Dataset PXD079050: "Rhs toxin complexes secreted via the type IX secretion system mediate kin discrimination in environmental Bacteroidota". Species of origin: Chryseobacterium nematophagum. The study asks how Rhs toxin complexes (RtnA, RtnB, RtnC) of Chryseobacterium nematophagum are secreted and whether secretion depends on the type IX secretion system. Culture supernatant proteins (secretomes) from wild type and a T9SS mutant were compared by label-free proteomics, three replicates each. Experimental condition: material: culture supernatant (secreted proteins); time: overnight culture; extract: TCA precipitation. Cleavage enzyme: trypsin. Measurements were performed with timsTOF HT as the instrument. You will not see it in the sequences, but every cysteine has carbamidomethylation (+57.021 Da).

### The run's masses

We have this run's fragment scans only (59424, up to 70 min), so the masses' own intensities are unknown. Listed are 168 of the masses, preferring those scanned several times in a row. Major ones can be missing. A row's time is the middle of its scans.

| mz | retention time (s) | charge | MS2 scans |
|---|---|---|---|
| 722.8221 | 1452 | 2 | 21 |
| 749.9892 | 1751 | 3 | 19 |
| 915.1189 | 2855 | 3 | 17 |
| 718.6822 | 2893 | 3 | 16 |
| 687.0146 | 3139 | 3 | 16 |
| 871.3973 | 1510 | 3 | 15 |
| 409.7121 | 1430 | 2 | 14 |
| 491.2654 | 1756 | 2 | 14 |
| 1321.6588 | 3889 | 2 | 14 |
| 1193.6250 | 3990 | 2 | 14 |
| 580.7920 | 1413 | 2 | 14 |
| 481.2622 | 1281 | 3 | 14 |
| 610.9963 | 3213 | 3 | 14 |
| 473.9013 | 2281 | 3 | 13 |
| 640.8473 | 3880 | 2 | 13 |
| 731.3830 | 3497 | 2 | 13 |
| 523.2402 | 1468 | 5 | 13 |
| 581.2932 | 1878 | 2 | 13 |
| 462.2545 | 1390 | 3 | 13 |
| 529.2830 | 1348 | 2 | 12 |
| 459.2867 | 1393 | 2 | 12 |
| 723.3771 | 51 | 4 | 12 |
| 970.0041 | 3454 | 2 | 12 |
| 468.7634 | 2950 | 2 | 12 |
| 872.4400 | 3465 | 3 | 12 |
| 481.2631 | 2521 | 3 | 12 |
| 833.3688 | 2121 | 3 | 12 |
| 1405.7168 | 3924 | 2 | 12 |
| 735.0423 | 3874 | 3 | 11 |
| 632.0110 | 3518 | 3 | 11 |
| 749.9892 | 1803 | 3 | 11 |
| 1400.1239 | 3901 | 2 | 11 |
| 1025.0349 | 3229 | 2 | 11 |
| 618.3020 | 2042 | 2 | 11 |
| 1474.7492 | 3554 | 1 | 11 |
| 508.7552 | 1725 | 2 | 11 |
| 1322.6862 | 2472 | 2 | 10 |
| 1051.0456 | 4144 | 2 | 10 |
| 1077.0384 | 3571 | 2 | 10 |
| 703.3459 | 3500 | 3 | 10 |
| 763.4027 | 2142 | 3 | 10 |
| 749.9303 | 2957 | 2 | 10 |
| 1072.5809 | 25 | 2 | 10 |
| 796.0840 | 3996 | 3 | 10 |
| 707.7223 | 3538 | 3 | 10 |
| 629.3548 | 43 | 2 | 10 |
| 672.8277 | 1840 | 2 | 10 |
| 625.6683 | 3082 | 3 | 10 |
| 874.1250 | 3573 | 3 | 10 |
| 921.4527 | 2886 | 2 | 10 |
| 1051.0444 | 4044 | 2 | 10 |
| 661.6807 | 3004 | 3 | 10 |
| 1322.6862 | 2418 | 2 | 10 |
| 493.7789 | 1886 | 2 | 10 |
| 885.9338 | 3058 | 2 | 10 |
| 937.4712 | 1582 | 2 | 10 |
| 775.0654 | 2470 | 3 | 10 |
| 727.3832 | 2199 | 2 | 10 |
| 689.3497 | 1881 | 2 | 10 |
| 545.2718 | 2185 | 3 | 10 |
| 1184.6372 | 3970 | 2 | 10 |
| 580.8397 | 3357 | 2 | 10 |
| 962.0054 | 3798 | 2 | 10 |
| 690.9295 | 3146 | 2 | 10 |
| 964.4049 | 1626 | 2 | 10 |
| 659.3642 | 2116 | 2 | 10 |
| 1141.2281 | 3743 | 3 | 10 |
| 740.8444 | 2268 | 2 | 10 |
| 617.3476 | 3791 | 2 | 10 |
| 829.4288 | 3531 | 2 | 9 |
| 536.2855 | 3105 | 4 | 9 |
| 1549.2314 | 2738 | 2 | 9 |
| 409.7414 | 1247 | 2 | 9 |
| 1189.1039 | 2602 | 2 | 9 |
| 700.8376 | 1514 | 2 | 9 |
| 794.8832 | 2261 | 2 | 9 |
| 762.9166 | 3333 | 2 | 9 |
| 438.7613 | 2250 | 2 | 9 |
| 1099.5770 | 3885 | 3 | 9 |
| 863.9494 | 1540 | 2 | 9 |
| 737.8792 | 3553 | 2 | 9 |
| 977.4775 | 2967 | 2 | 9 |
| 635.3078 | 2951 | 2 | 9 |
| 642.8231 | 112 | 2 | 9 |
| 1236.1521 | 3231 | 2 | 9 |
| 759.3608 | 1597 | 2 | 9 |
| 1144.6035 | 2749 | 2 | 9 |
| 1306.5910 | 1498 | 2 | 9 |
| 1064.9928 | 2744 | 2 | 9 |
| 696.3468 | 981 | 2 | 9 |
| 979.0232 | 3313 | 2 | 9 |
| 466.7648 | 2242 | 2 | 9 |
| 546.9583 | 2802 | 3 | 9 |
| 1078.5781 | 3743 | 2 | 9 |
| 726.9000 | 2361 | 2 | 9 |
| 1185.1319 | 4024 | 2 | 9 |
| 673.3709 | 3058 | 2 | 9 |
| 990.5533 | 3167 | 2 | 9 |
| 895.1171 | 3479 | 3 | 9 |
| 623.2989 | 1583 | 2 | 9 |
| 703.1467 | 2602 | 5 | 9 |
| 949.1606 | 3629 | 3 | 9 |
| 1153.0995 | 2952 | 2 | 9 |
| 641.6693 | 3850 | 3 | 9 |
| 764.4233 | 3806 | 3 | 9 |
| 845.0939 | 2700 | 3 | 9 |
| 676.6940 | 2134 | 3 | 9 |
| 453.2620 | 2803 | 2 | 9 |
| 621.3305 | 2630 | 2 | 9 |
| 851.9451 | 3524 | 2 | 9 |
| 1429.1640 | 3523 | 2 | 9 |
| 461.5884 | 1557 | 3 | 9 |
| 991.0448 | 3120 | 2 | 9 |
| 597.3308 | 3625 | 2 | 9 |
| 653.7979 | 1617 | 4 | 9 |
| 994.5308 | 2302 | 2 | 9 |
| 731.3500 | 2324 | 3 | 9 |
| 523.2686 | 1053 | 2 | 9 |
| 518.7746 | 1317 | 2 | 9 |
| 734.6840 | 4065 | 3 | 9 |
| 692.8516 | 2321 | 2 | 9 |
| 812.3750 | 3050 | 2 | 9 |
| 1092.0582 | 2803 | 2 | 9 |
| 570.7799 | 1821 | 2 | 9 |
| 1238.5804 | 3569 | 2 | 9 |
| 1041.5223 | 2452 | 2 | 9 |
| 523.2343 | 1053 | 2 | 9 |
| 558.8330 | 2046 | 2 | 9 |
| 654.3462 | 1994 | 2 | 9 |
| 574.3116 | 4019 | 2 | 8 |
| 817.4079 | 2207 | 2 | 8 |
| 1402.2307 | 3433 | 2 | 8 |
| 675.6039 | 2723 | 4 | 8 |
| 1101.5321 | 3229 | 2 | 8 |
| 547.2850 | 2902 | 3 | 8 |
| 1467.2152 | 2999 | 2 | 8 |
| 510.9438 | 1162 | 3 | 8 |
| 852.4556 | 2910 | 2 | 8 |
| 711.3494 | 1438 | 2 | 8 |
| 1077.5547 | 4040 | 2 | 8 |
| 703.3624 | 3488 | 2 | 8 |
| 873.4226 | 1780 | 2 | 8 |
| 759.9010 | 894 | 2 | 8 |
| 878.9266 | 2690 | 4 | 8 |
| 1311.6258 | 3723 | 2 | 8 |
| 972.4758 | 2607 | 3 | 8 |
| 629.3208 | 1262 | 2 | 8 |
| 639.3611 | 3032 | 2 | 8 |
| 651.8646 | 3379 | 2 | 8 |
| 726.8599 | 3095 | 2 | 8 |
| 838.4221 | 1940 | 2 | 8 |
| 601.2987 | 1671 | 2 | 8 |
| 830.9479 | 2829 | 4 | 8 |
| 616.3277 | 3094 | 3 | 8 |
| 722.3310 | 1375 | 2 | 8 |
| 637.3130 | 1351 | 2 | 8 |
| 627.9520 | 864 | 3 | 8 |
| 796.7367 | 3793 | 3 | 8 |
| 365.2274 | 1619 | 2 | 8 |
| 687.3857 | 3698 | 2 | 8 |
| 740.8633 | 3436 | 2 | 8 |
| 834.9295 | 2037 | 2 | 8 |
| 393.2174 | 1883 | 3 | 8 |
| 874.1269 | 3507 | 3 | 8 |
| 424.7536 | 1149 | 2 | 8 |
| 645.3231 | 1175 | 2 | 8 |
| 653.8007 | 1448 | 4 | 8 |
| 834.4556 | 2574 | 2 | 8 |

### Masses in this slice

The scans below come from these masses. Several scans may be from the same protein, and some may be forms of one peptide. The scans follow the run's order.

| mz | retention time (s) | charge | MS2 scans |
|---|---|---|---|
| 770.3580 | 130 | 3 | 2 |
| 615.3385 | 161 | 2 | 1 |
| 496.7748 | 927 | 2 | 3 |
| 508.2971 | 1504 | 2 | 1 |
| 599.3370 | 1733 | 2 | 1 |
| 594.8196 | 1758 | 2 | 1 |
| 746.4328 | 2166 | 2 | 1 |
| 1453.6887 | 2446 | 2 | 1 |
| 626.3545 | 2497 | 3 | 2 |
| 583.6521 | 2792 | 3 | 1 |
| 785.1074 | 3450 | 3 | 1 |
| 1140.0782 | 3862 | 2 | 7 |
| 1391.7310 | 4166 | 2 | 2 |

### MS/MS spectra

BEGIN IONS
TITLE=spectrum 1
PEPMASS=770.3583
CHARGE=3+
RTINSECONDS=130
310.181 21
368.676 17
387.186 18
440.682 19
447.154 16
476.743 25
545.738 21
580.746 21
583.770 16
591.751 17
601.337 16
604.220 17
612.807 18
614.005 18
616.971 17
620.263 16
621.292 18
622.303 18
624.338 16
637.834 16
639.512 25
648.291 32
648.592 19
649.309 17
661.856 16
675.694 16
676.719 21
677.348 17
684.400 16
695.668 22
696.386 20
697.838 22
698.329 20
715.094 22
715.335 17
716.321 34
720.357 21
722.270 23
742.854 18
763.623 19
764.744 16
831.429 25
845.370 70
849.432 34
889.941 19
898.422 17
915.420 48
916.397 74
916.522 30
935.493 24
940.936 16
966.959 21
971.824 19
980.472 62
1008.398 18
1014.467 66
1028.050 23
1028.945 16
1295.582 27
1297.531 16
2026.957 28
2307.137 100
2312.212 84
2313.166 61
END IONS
Annotated peaks: [(310.181, "y2+ +YK"), (715.335, "y6+"), (915.420, "y8+ +AE"), (368.676, "b6++"), (849.432, "b7+ +L"), (980.472, "b8+ +M"), (583.770, "b10++ +GE"), (1295.582, "b11+ +E"), (648.291, "b11++"), (697.838, "b12++ +V"), (831.429, "b7-H2O+")]
Proposed peptides:
1. KDESIYLMGEEVAEYNGAYK (0.90)

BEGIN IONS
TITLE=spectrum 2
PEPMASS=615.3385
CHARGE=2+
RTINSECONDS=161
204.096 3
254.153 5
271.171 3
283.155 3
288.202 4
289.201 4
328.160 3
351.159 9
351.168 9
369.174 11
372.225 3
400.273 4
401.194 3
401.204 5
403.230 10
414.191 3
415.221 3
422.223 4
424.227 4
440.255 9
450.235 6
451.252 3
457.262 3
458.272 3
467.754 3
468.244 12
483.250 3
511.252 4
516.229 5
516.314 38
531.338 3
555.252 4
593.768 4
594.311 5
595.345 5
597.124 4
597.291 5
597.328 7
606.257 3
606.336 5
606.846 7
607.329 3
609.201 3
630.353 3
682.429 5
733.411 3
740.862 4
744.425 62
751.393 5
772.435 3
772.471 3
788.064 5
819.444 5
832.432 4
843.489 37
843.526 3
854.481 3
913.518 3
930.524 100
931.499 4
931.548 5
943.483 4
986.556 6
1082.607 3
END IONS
Annotated peaks: [(288.202, "y2+ +LR"), (403.230, "y3+ +D"), (516.314, "y4+ +I"), (744.425, "y6+ +EV"), (843.489, "y7+ +V"), (930.524, "y8+ +S"), (369.174, "b4-H2O+"), (468.244, "b5-H2O+"), (597.291, "b6-H2O+"), (606.336, "prec-H2O++"), (415.221, "int(SVEV)")]
Proposed peptides:
1. EGISVEVIDLR (0.99)

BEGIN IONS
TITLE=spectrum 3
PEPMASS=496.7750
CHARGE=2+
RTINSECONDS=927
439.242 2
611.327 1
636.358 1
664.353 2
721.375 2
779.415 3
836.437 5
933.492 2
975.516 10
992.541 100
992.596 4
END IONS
Annotated peaks: none made
Proposed peptides: unassigned

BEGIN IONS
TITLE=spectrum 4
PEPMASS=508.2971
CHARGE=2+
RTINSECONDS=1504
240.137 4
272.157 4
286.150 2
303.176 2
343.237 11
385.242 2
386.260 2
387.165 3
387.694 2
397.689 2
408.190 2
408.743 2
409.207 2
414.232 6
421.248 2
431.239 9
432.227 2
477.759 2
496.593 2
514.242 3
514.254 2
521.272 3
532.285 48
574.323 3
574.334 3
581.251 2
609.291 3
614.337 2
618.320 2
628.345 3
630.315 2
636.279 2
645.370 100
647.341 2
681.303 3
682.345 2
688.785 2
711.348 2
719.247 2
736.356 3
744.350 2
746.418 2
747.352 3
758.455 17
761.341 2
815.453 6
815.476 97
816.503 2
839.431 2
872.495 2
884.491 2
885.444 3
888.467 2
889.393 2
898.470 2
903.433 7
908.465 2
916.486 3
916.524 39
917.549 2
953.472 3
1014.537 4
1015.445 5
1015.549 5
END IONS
Annotated peaks: [(532.285, "y4+"), (645.370, "y5+ +I"), (758.455, "y6+ +L"), (815.476, "y7+ +G"), (421.248, "b8++"), (628.345, "y5-NH3+"), (240.137, "b3-H2O+")]
Proposed peptides:
1. SIGLIDNKR (0.60)

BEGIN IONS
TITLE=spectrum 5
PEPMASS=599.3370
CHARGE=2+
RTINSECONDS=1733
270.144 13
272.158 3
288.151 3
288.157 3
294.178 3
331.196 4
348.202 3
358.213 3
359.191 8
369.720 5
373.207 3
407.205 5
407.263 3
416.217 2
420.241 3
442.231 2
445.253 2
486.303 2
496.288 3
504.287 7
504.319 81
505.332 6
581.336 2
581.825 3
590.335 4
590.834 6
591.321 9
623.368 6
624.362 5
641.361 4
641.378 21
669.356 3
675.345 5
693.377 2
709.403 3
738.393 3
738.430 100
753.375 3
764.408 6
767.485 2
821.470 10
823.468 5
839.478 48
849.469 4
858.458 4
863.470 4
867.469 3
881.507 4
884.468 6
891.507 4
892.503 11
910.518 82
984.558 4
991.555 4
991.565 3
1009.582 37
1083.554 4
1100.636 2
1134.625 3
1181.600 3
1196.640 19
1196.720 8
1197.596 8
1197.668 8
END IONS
Annotated peaks: [(294.178, "y2+ +FK"), (407.263, "y3+ +L"), (504.319, "y4+ +P"), (641.378, "y5+ +H"), (738.430, "y6+ +P"), (369.720, "y6++"), (839.478, "y7+ +T"), (420.241, "y7++"), (910.518, "y8+ +A"), (1009.582, "y9+ +V"), (288.157, "b3+ +STV"), (359.191, "b4+ +A"), (821.470, "y7-H2O+"), (892.503, "y8-H2O+"), (991.565, "y9-H2O+"), (496.288, "y9-H2O++"), (270.144, "b3-H2O+"), (442.231, "b5-H2O+"), (331.196, "a4+"), (590.335, "prec-H2O++"), (1197.668, "prec+"), (348.202, "int(HPL)"), (358.213, "int(PLF)"), (373.207, "int(TVAT)"), (407.205, "int(ATPH)"), (445.253, "int(PHPL)"), (590.834, "prec-H2O++ isotope")]
Proposed peptides:
1. STVATPHPLFK (0.99)

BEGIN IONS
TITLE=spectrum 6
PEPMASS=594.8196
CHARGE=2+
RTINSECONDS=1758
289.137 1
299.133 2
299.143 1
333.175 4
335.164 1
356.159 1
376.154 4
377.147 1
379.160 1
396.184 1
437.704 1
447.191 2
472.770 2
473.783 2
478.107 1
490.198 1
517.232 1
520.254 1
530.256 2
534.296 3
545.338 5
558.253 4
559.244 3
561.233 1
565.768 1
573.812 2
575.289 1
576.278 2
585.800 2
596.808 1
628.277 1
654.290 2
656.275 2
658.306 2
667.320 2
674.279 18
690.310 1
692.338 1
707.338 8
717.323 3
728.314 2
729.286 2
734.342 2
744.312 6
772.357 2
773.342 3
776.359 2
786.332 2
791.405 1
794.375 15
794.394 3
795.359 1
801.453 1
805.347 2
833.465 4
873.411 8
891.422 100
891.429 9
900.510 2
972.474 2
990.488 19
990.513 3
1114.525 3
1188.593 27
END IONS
Annotated peaks: [(333.175, "y3+ +DAK"), (707.338, "y6+ +NPY"), (794.375, "y7+ +S"), (891.422, "y8+ +P"), (990.488, "y9+ +V"), (575.289, "y5-H2O+"), (690.310, "y6-NH3+"), (776.359, "y7-H2O+"), (873.411, "y8-H2O+"), (437.704, "y8-NH3++"), (972.474, "y9-H2O+"), (299.133, "int(PSN)"), (376.154, "int(PYD)"), (447.191, "int(PYDA)"), (490.198, "int(NPYD)"), (674.279, "int(PSNPYD)")]
Proposed peptides:
1. VVVPSNPYDAK (0.99)

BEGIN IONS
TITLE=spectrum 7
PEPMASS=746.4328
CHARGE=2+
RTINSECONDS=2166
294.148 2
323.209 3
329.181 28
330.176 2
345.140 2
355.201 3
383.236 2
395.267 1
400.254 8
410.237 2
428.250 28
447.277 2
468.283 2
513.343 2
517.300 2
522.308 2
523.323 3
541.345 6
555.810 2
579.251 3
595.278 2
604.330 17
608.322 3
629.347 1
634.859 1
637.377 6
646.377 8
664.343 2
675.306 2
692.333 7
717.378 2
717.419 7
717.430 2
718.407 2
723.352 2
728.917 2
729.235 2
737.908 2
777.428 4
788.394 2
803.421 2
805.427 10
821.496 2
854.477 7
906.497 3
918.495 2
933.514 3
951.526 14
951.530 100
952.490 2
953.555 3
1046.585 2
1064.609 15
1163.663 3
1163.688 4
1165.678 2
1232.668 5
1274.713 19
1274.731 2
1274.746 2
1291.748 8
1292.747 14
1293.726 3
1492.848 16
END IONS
Annotated peaks: [(604.330, "y5+"), (717.419, "y6+ +I"), (854.477, "y7+ +H"), (951.526, "y8+ +P"), (1064.609, "y9+ +I"), (1163.688, "y10+ +V"), (1291.748, "y11+ +Q"), (646.377, "y11++"), (329.181, "b3+ +TVQ"), (428.250, "b4+ +V"), (541.345, "b5+ +I"), (1232.668, "b11+"), (933.514, "y8-H2O+"), (1046.585, "y9-H2O+"), (1274.713, "y11-NH3+"), (637.377, "y11-H2O++"), (410.237, "b4-H2O+"), (523.323, "b5-H2O+"), (608.322, "b11-NH3++"), (400.254, "a4+"), (513.343, "a5+"), (737.908, "prec-NH3++"), (345.140, "int(TNE)"), (447.277, "int(VIPH)")]
Proposed peptides:
1. TVQVIPHITNEIK (0.99)

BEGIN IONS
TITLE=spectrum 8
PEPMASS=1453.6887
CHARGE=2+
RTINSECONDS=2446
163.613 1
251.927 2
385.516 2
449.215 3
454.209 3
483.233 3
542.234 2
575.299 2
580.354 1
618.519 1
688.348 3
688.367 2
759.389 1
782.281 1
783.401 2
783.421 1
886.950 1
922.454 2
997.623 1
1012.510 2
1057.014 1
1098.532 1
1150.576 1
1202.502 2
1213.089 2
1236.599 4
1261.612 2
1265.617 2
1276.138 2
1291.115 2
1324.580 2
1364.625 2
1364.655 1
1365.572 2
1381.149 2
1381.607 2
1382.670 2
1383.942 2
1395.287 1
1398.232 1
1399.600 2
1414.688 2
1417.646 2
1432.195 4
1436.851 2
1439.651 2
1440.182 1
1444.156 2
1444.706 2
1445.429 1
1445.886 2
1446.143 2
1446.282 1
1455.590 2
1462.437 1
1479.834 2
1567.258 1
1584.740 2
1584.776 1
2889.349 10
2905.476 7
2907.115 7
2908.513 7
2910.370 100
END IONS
Annotated peaks: [(688.348, "y6+"), (759.389, "y7+ +A"), (922.454, "y8+ +Y"), (783.401, "b9+"), (1012.510, "b12+ +GAT"), (1236.599, "b14+ +HS"), (1364.655, "b15+ +Q")]
Proposed peptides:
1. GPTASAGQLGATHSQAFESWYANCPGLK (0.90)

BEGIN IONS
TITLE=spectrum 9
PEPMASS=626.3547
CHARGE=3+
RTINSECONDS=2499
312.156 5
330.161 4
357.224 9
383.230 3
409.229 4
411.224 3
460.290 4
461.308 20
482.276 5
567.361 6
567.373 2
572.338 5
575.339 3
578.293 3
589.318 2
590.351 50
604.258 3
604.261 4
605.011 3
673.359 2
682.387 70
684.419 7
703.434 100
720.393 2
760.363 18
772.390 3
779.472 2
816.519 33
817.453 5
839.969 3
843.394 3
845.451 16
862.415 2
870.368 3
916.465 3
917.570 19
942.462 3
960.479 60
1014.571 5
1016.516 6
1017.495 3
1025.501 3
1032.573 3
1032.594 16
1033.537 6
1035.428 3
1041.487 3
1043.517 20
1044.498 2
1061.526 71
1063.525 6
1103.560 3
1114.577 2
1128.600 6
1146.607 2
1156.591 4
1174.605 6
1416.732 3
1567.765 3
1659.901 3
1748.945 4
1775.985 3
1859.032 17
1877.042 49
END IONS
Annotated peaks: [(461.308, "y4+"), (590.351, "y5+ +E"), (703.434, "y6+ +L"), (816.519, "y7+ +I"), (917.570, "y8+ +T"), (1032.594, "y9+ +D"), (1775.985, "y15+"), (357.224, "b3+ +TVR"), (567.361, "b5+ +PL"), (682.387, "b6+ +D"), (845.451, "b7+ +Y"), (960.479, "b8+ +D"), (1061.526, "b9+ +T"), (1174.605, "b10+ +I"), (1416.732, "b12+ +LE"), (572.338, "y5-H2O+"), (1659.901, "y14-NH3+"), (942.462, "b8-H2O+"), (1043.517, "b9-H2O+"), (1044.498, "b9-NH3+"), (1156.591, "b10-H2O+"), (817.453, "a7+"), (1033.537, "a9+"), (1146.607, "a10+"), (1877.042, "prec+"), (482.276, "int(RPLD)"), (604.261, "int(PLDYD)")]
Proposed peptides:
1. TVRPLDYDTILESVKK (0.99)

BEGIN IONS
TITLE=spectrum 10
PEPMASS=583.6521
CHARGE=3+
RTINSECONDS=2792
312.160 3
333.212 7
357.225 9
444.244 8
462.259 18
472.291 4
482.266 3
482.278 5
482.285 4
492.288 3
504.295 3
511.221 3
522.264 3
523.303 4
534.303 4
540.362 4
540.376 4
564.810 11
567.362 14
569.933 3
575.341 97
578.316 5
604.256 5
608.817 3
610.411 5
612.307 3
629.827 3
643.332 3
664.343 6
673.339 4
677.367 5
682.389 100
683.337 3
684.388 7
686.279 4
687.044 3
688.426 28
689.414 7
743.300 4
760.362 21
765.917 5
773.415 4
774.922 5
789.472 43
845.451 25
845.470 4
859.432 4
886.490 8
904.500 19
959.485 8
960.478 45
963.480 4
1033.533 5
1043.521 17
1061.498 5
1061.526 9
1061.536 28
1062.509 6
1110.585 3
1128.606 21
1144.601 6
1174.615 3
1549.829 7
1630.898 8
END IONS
Against scan 9, the neutral mass is about 128.11 Da lighter. The peaks in common include that scan's b3+, b5+, b6+, b7+, b8+, b9+ and b10+. Moved by the same mass: scan 9's y7+ to 688.426 (y6+ here), y8+ to 789.472 (y7+ here), y9+ to 904.500 (y8+ here).
Annotated peaks: [(333.212, "y3+ +SVK"), (462.259, "y4+ +E"), (575.341, "y5+ +L"), (688.426, "y6+ +I"), (789.472, "y7+ +T"), (904.500, "y8+ +D"), (774.922, "y13++"), (357.225, "b3+ +TVR"), (567.362, "b5+ +PL"), (682.389, "b6+ +D"), (845.451, "b7+ +Y"), (960.478, "b8+ +D"), (1061.526, "b9+ +T"), (1174.615, "b10+ +I"), (444.244, "y4-H2O+"), (886.490, "y8-H2O+"), (765.917, "y13-H2O++"), (1043.521, "b9-H2O+"), (522.264, "b9-H2O++"), (1033.533, "a9+")]
Proposed peptides:
1. TVRPLDYDTILESVK (0.99)

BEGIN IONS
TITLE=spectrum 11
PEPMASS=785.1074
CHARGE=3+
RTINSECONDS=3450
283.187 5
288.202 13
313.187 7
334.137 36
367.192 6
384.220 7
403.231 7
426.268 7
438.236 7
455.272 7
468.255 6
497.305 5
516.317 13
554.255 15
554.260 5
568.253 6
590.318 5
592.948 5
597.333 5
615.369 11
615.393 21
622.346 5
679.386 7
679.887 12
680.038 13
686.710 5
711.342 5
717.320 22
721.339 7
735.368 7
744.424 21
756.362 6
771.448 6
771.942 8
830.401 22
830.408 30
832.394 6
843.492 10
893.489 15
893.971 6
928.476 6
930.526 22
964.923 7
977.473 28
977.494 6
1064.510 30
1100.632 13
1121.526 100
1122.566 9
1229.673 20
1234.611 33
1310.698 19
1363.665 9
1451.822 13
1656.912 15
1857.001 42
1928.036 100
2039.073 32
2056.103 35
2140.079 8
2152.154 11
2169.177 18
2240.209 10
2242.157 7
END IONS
Compared with scan 2, the neutral mass is about 1123.64 Da heavier. Recurring here: scan 2's y2+, y3+, y4+, y6+, y7+ and y8+.
Annotated peaks: [(288.202, "y2+ +LR"), (403.231, "y3+ +D"), (516.317, "y4+ +I"), (744.424, "y6+ +EV"), (843.492, "y7+ +V"), (930.526, "y8+ +S"), (1100.632, "y10+ +GI"), (1229.673, "y11+ +E"), (679.386, "y12++ +K"), (771.448, "y14++ +LA"), (1656.912, "y15+ +D"), (893.489, "y16++ +E"), (1857.001, "y17+ +A"), (1928.036, "y18+ +A"), (2056.103, "y19+ +Q"), (2169.177, "y20+ +I"), (2240.209, "y21+ +A"), (426.268, "b4+"), (497.305, "b5+ +A"), (1310.698, "b13+"), (2039.073, "y19-NH3+"), (2152.154, "y20-NH3+"), (313.187, "int(AIQ)")]
Proposed peptides:
1. LAIQAAEDLAKEGISVEVIDLR (0.99)
Likely interfering peptide: DAFLGSFLYEYSR, 2+, precursor 784.38. Ions: b3+ 334.137, y4+ 554.255, y5+ 717.320, y6+ 830.408, y7+ 977.473, y8+ 1064.510, y9+ 1121.526, y10+ 1234.611

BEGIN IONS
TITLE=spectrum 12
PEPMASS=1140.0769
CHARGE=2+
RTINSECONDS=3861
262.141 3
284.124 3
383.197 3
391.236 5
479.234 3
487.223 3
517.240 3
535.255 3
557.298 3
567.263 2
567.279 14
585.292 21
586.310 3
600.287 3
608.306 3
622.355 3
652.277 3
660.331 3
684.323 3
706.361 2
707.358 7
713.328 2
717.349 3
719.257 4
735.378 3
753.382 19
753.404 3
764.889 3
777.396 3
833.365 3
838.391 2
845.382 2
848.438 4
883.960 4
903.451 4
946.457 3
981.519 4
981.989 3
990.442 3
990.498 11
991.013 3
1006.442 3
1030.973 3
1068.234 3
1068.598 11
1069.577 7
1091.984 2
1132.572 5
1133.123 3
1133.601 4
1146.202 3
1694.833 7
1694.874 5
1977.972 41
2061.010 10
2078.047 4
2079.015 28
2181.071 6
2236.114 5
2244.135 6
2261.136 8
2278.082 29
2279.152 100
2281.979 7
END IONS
Annotated peaks: [(391.236, "y3+ +FPK"), (706.361, "y5+ +EW"), (777.396, "y6+ +A"), (1694.874, "y15+"), (1977.972, "y18+ +PDA"), (2079.015, "y19+ +T"), (585.292, "b6+"), (753.382, "b8+ +PA"), (2061.010, "y19-H2O+"), (567.279, "b6-H2O+"), (735.378, "b8-H2O+"), (557.298, "a6+"), (2279.152, "prec+"), (284.124, "int(PDA)")]
Proposed peptides:
1. VTTPDAPAPYSAALFAEWFPK (0.90)

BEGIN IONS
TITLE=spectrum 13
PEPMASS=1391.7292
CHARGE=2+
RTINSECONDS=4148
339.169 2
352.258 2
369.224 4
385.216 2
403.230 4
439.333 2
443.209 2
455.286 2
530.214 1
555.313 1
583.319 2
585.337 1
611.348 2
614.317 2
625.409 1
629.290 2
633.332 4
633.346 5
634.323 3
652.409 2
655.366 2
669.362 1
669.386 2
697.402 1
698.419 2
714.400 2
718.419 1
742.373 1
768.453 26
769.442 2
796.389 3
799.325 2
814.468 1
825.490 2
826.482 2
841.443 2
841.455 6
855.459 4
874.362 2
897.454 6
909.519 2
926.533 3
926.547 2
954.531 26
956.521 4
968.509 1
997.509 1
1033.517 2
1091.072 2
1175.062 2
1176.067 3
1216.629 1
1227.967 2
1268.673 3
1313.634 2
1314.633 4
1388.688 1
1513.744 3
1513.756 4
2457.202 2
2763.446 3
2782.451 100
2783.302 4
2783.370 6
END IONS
Annotated peaks: [(403.230, "y3+ +QQK"), (633.332, "y5+ +MV"), (796.389, "y6+ +Y"), (897.454, "y7+ +T"), (1313.634, "y11+"), (1513.756, "y13+ +SI"), (2457.202, "y21+"), (439.333, "b4+"), (697.402, "b6+ +EE"), (768.453, "b7+ +A"), (954.531, "b8+ +W"), (385.216, "y3-H2O+"), (926.533, "a8+"), (2782.451, "prec+"), (455.286, "int(VILE)")]
Proposed peptides:
1. LVILEEAWPFASISSEITYMVQQK (0.90)

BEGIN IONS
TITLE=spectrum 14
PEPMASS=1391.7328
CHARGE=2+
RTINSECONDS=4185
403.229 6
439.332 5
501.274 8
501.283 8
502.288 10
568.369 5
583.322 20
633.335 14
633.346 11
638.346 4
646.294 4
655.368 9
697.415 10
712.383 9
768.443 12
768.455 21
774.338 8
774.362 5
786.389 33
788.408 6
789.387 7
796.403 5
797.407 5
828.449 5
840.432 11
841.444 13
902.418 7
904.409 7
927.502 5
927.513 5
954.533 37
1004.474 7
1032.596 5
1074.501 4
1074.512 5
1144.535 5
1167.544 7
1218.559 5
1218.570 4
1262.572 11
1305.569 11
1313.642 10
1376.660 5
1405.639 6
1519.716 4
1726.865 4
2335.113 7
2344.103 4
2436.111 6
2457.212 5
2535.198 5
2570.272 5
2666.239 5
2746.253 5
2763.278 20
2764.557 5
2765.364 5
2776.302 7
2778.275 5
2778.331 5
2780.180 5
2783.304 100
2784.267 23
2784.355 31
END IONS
Same precursor as scan 13. The peaks in common include scan 13's b6+, b7+, b8+, y3+, y5+, y6+, y11+ and y21+.
Annotated peaks: [(403.229, "y3+ +QQK"), (633.335, "y5+ +MV"), (796.403, "y6+ +Y"), (1313.642, "y11+"), (2344.103, "y20+"), (2457.212, "y21+ +L"), (2570.272, "y22+ +I"), (439.332, "b4+"), (568.369, "b5+ +E"), (697.415, "b6+ +E"), (768.455, "b7+ +A"), (954.533, "b8+ +W"), (797.407, "y6+ isotope")]
Proposed peptides:
1. LVILEEAWPFASISSEITYMVQQK (0.90)

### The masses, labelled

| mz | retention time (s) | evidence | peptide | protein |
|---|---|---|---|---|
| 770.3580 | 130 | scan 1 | KDESIYLMGEEVAEYNGAYK | Pyruvate dehydrogenase complex E1 component subunit beta (A0A3M7THD6) |
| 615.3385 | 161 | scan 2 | EGISVEVIDLR | Pyruvate dehydrogenase complex E1 component subunit beta (A0A3M7THD6) |
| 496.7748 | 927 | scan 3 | no label | - |
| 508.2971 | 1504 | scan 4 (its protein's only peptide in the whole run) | SIGLIDNKR (uncertain) | YfhO family protein (A0A3M7TE37), if the peptide is right (rests on one peptide) |
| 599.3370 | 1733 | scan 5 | STVATPHPLFK | pyrG |
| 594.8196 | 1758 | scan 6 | VVVPSNPYDAK | Pyruvate dehydrogenase complex E1 component subunit beta (A0A3M7THD6) |
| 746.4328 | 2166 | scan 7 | TVQVIPHITNEIK | pyrG |
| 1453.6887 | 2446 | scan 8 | GPTASAGQLGATHSQAFESWYANCPGLK | Pyruvate dehydrogenase complex E1 component subunit beta (A0A3M7THD6) |
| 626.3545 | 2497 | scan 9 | TVRPLDYDTILESVKK | Pyruvate dehydrogenase complex E1 component subunit beta (A0A3M7THD6) |
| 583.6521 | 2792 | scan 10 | TVRPLDYDTILESVK | Pyruvate dehydrogenase complex E1 component subunit beta (A0A3M7THD6) |
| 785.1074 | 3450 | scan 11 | LAIQAAEDLAKEGISVEVIDLR | Pyruvate dehydrogenase complex E1 component subunit beta (A0A3M7THD6) |
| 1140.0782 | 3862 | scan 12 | VTTPDAPAPYSAALFAEWFPK | Pyruvate dehydrogenase complex E1 component subunit beta (A0A3M7THD6) |
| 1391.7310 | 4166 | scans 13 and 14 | LVILEEAWPFASISSEITYMVQQK | Pyruvate dehydrogenase complex E1 component subunit beta (A0A3M7THD6) |

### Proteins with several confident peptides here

- Scans 1, 2, 6, 8, 9, 10, 11, 12, 13 and 14: 9 peptides of Pyruvate dehydrogenase complex E1 component subunit beta (D1631_06545, A0A3M7THD6). These scans cover residues 20-39, 117-155, 215-252, 256-279 and 291-311 of its 326 residues.
- Scans 5 and 7: 2 peptides of CTP synthase (pyrG, A0A3M7L7K0). These scans cover residues 115-127 and 516-526 of its 535 residues.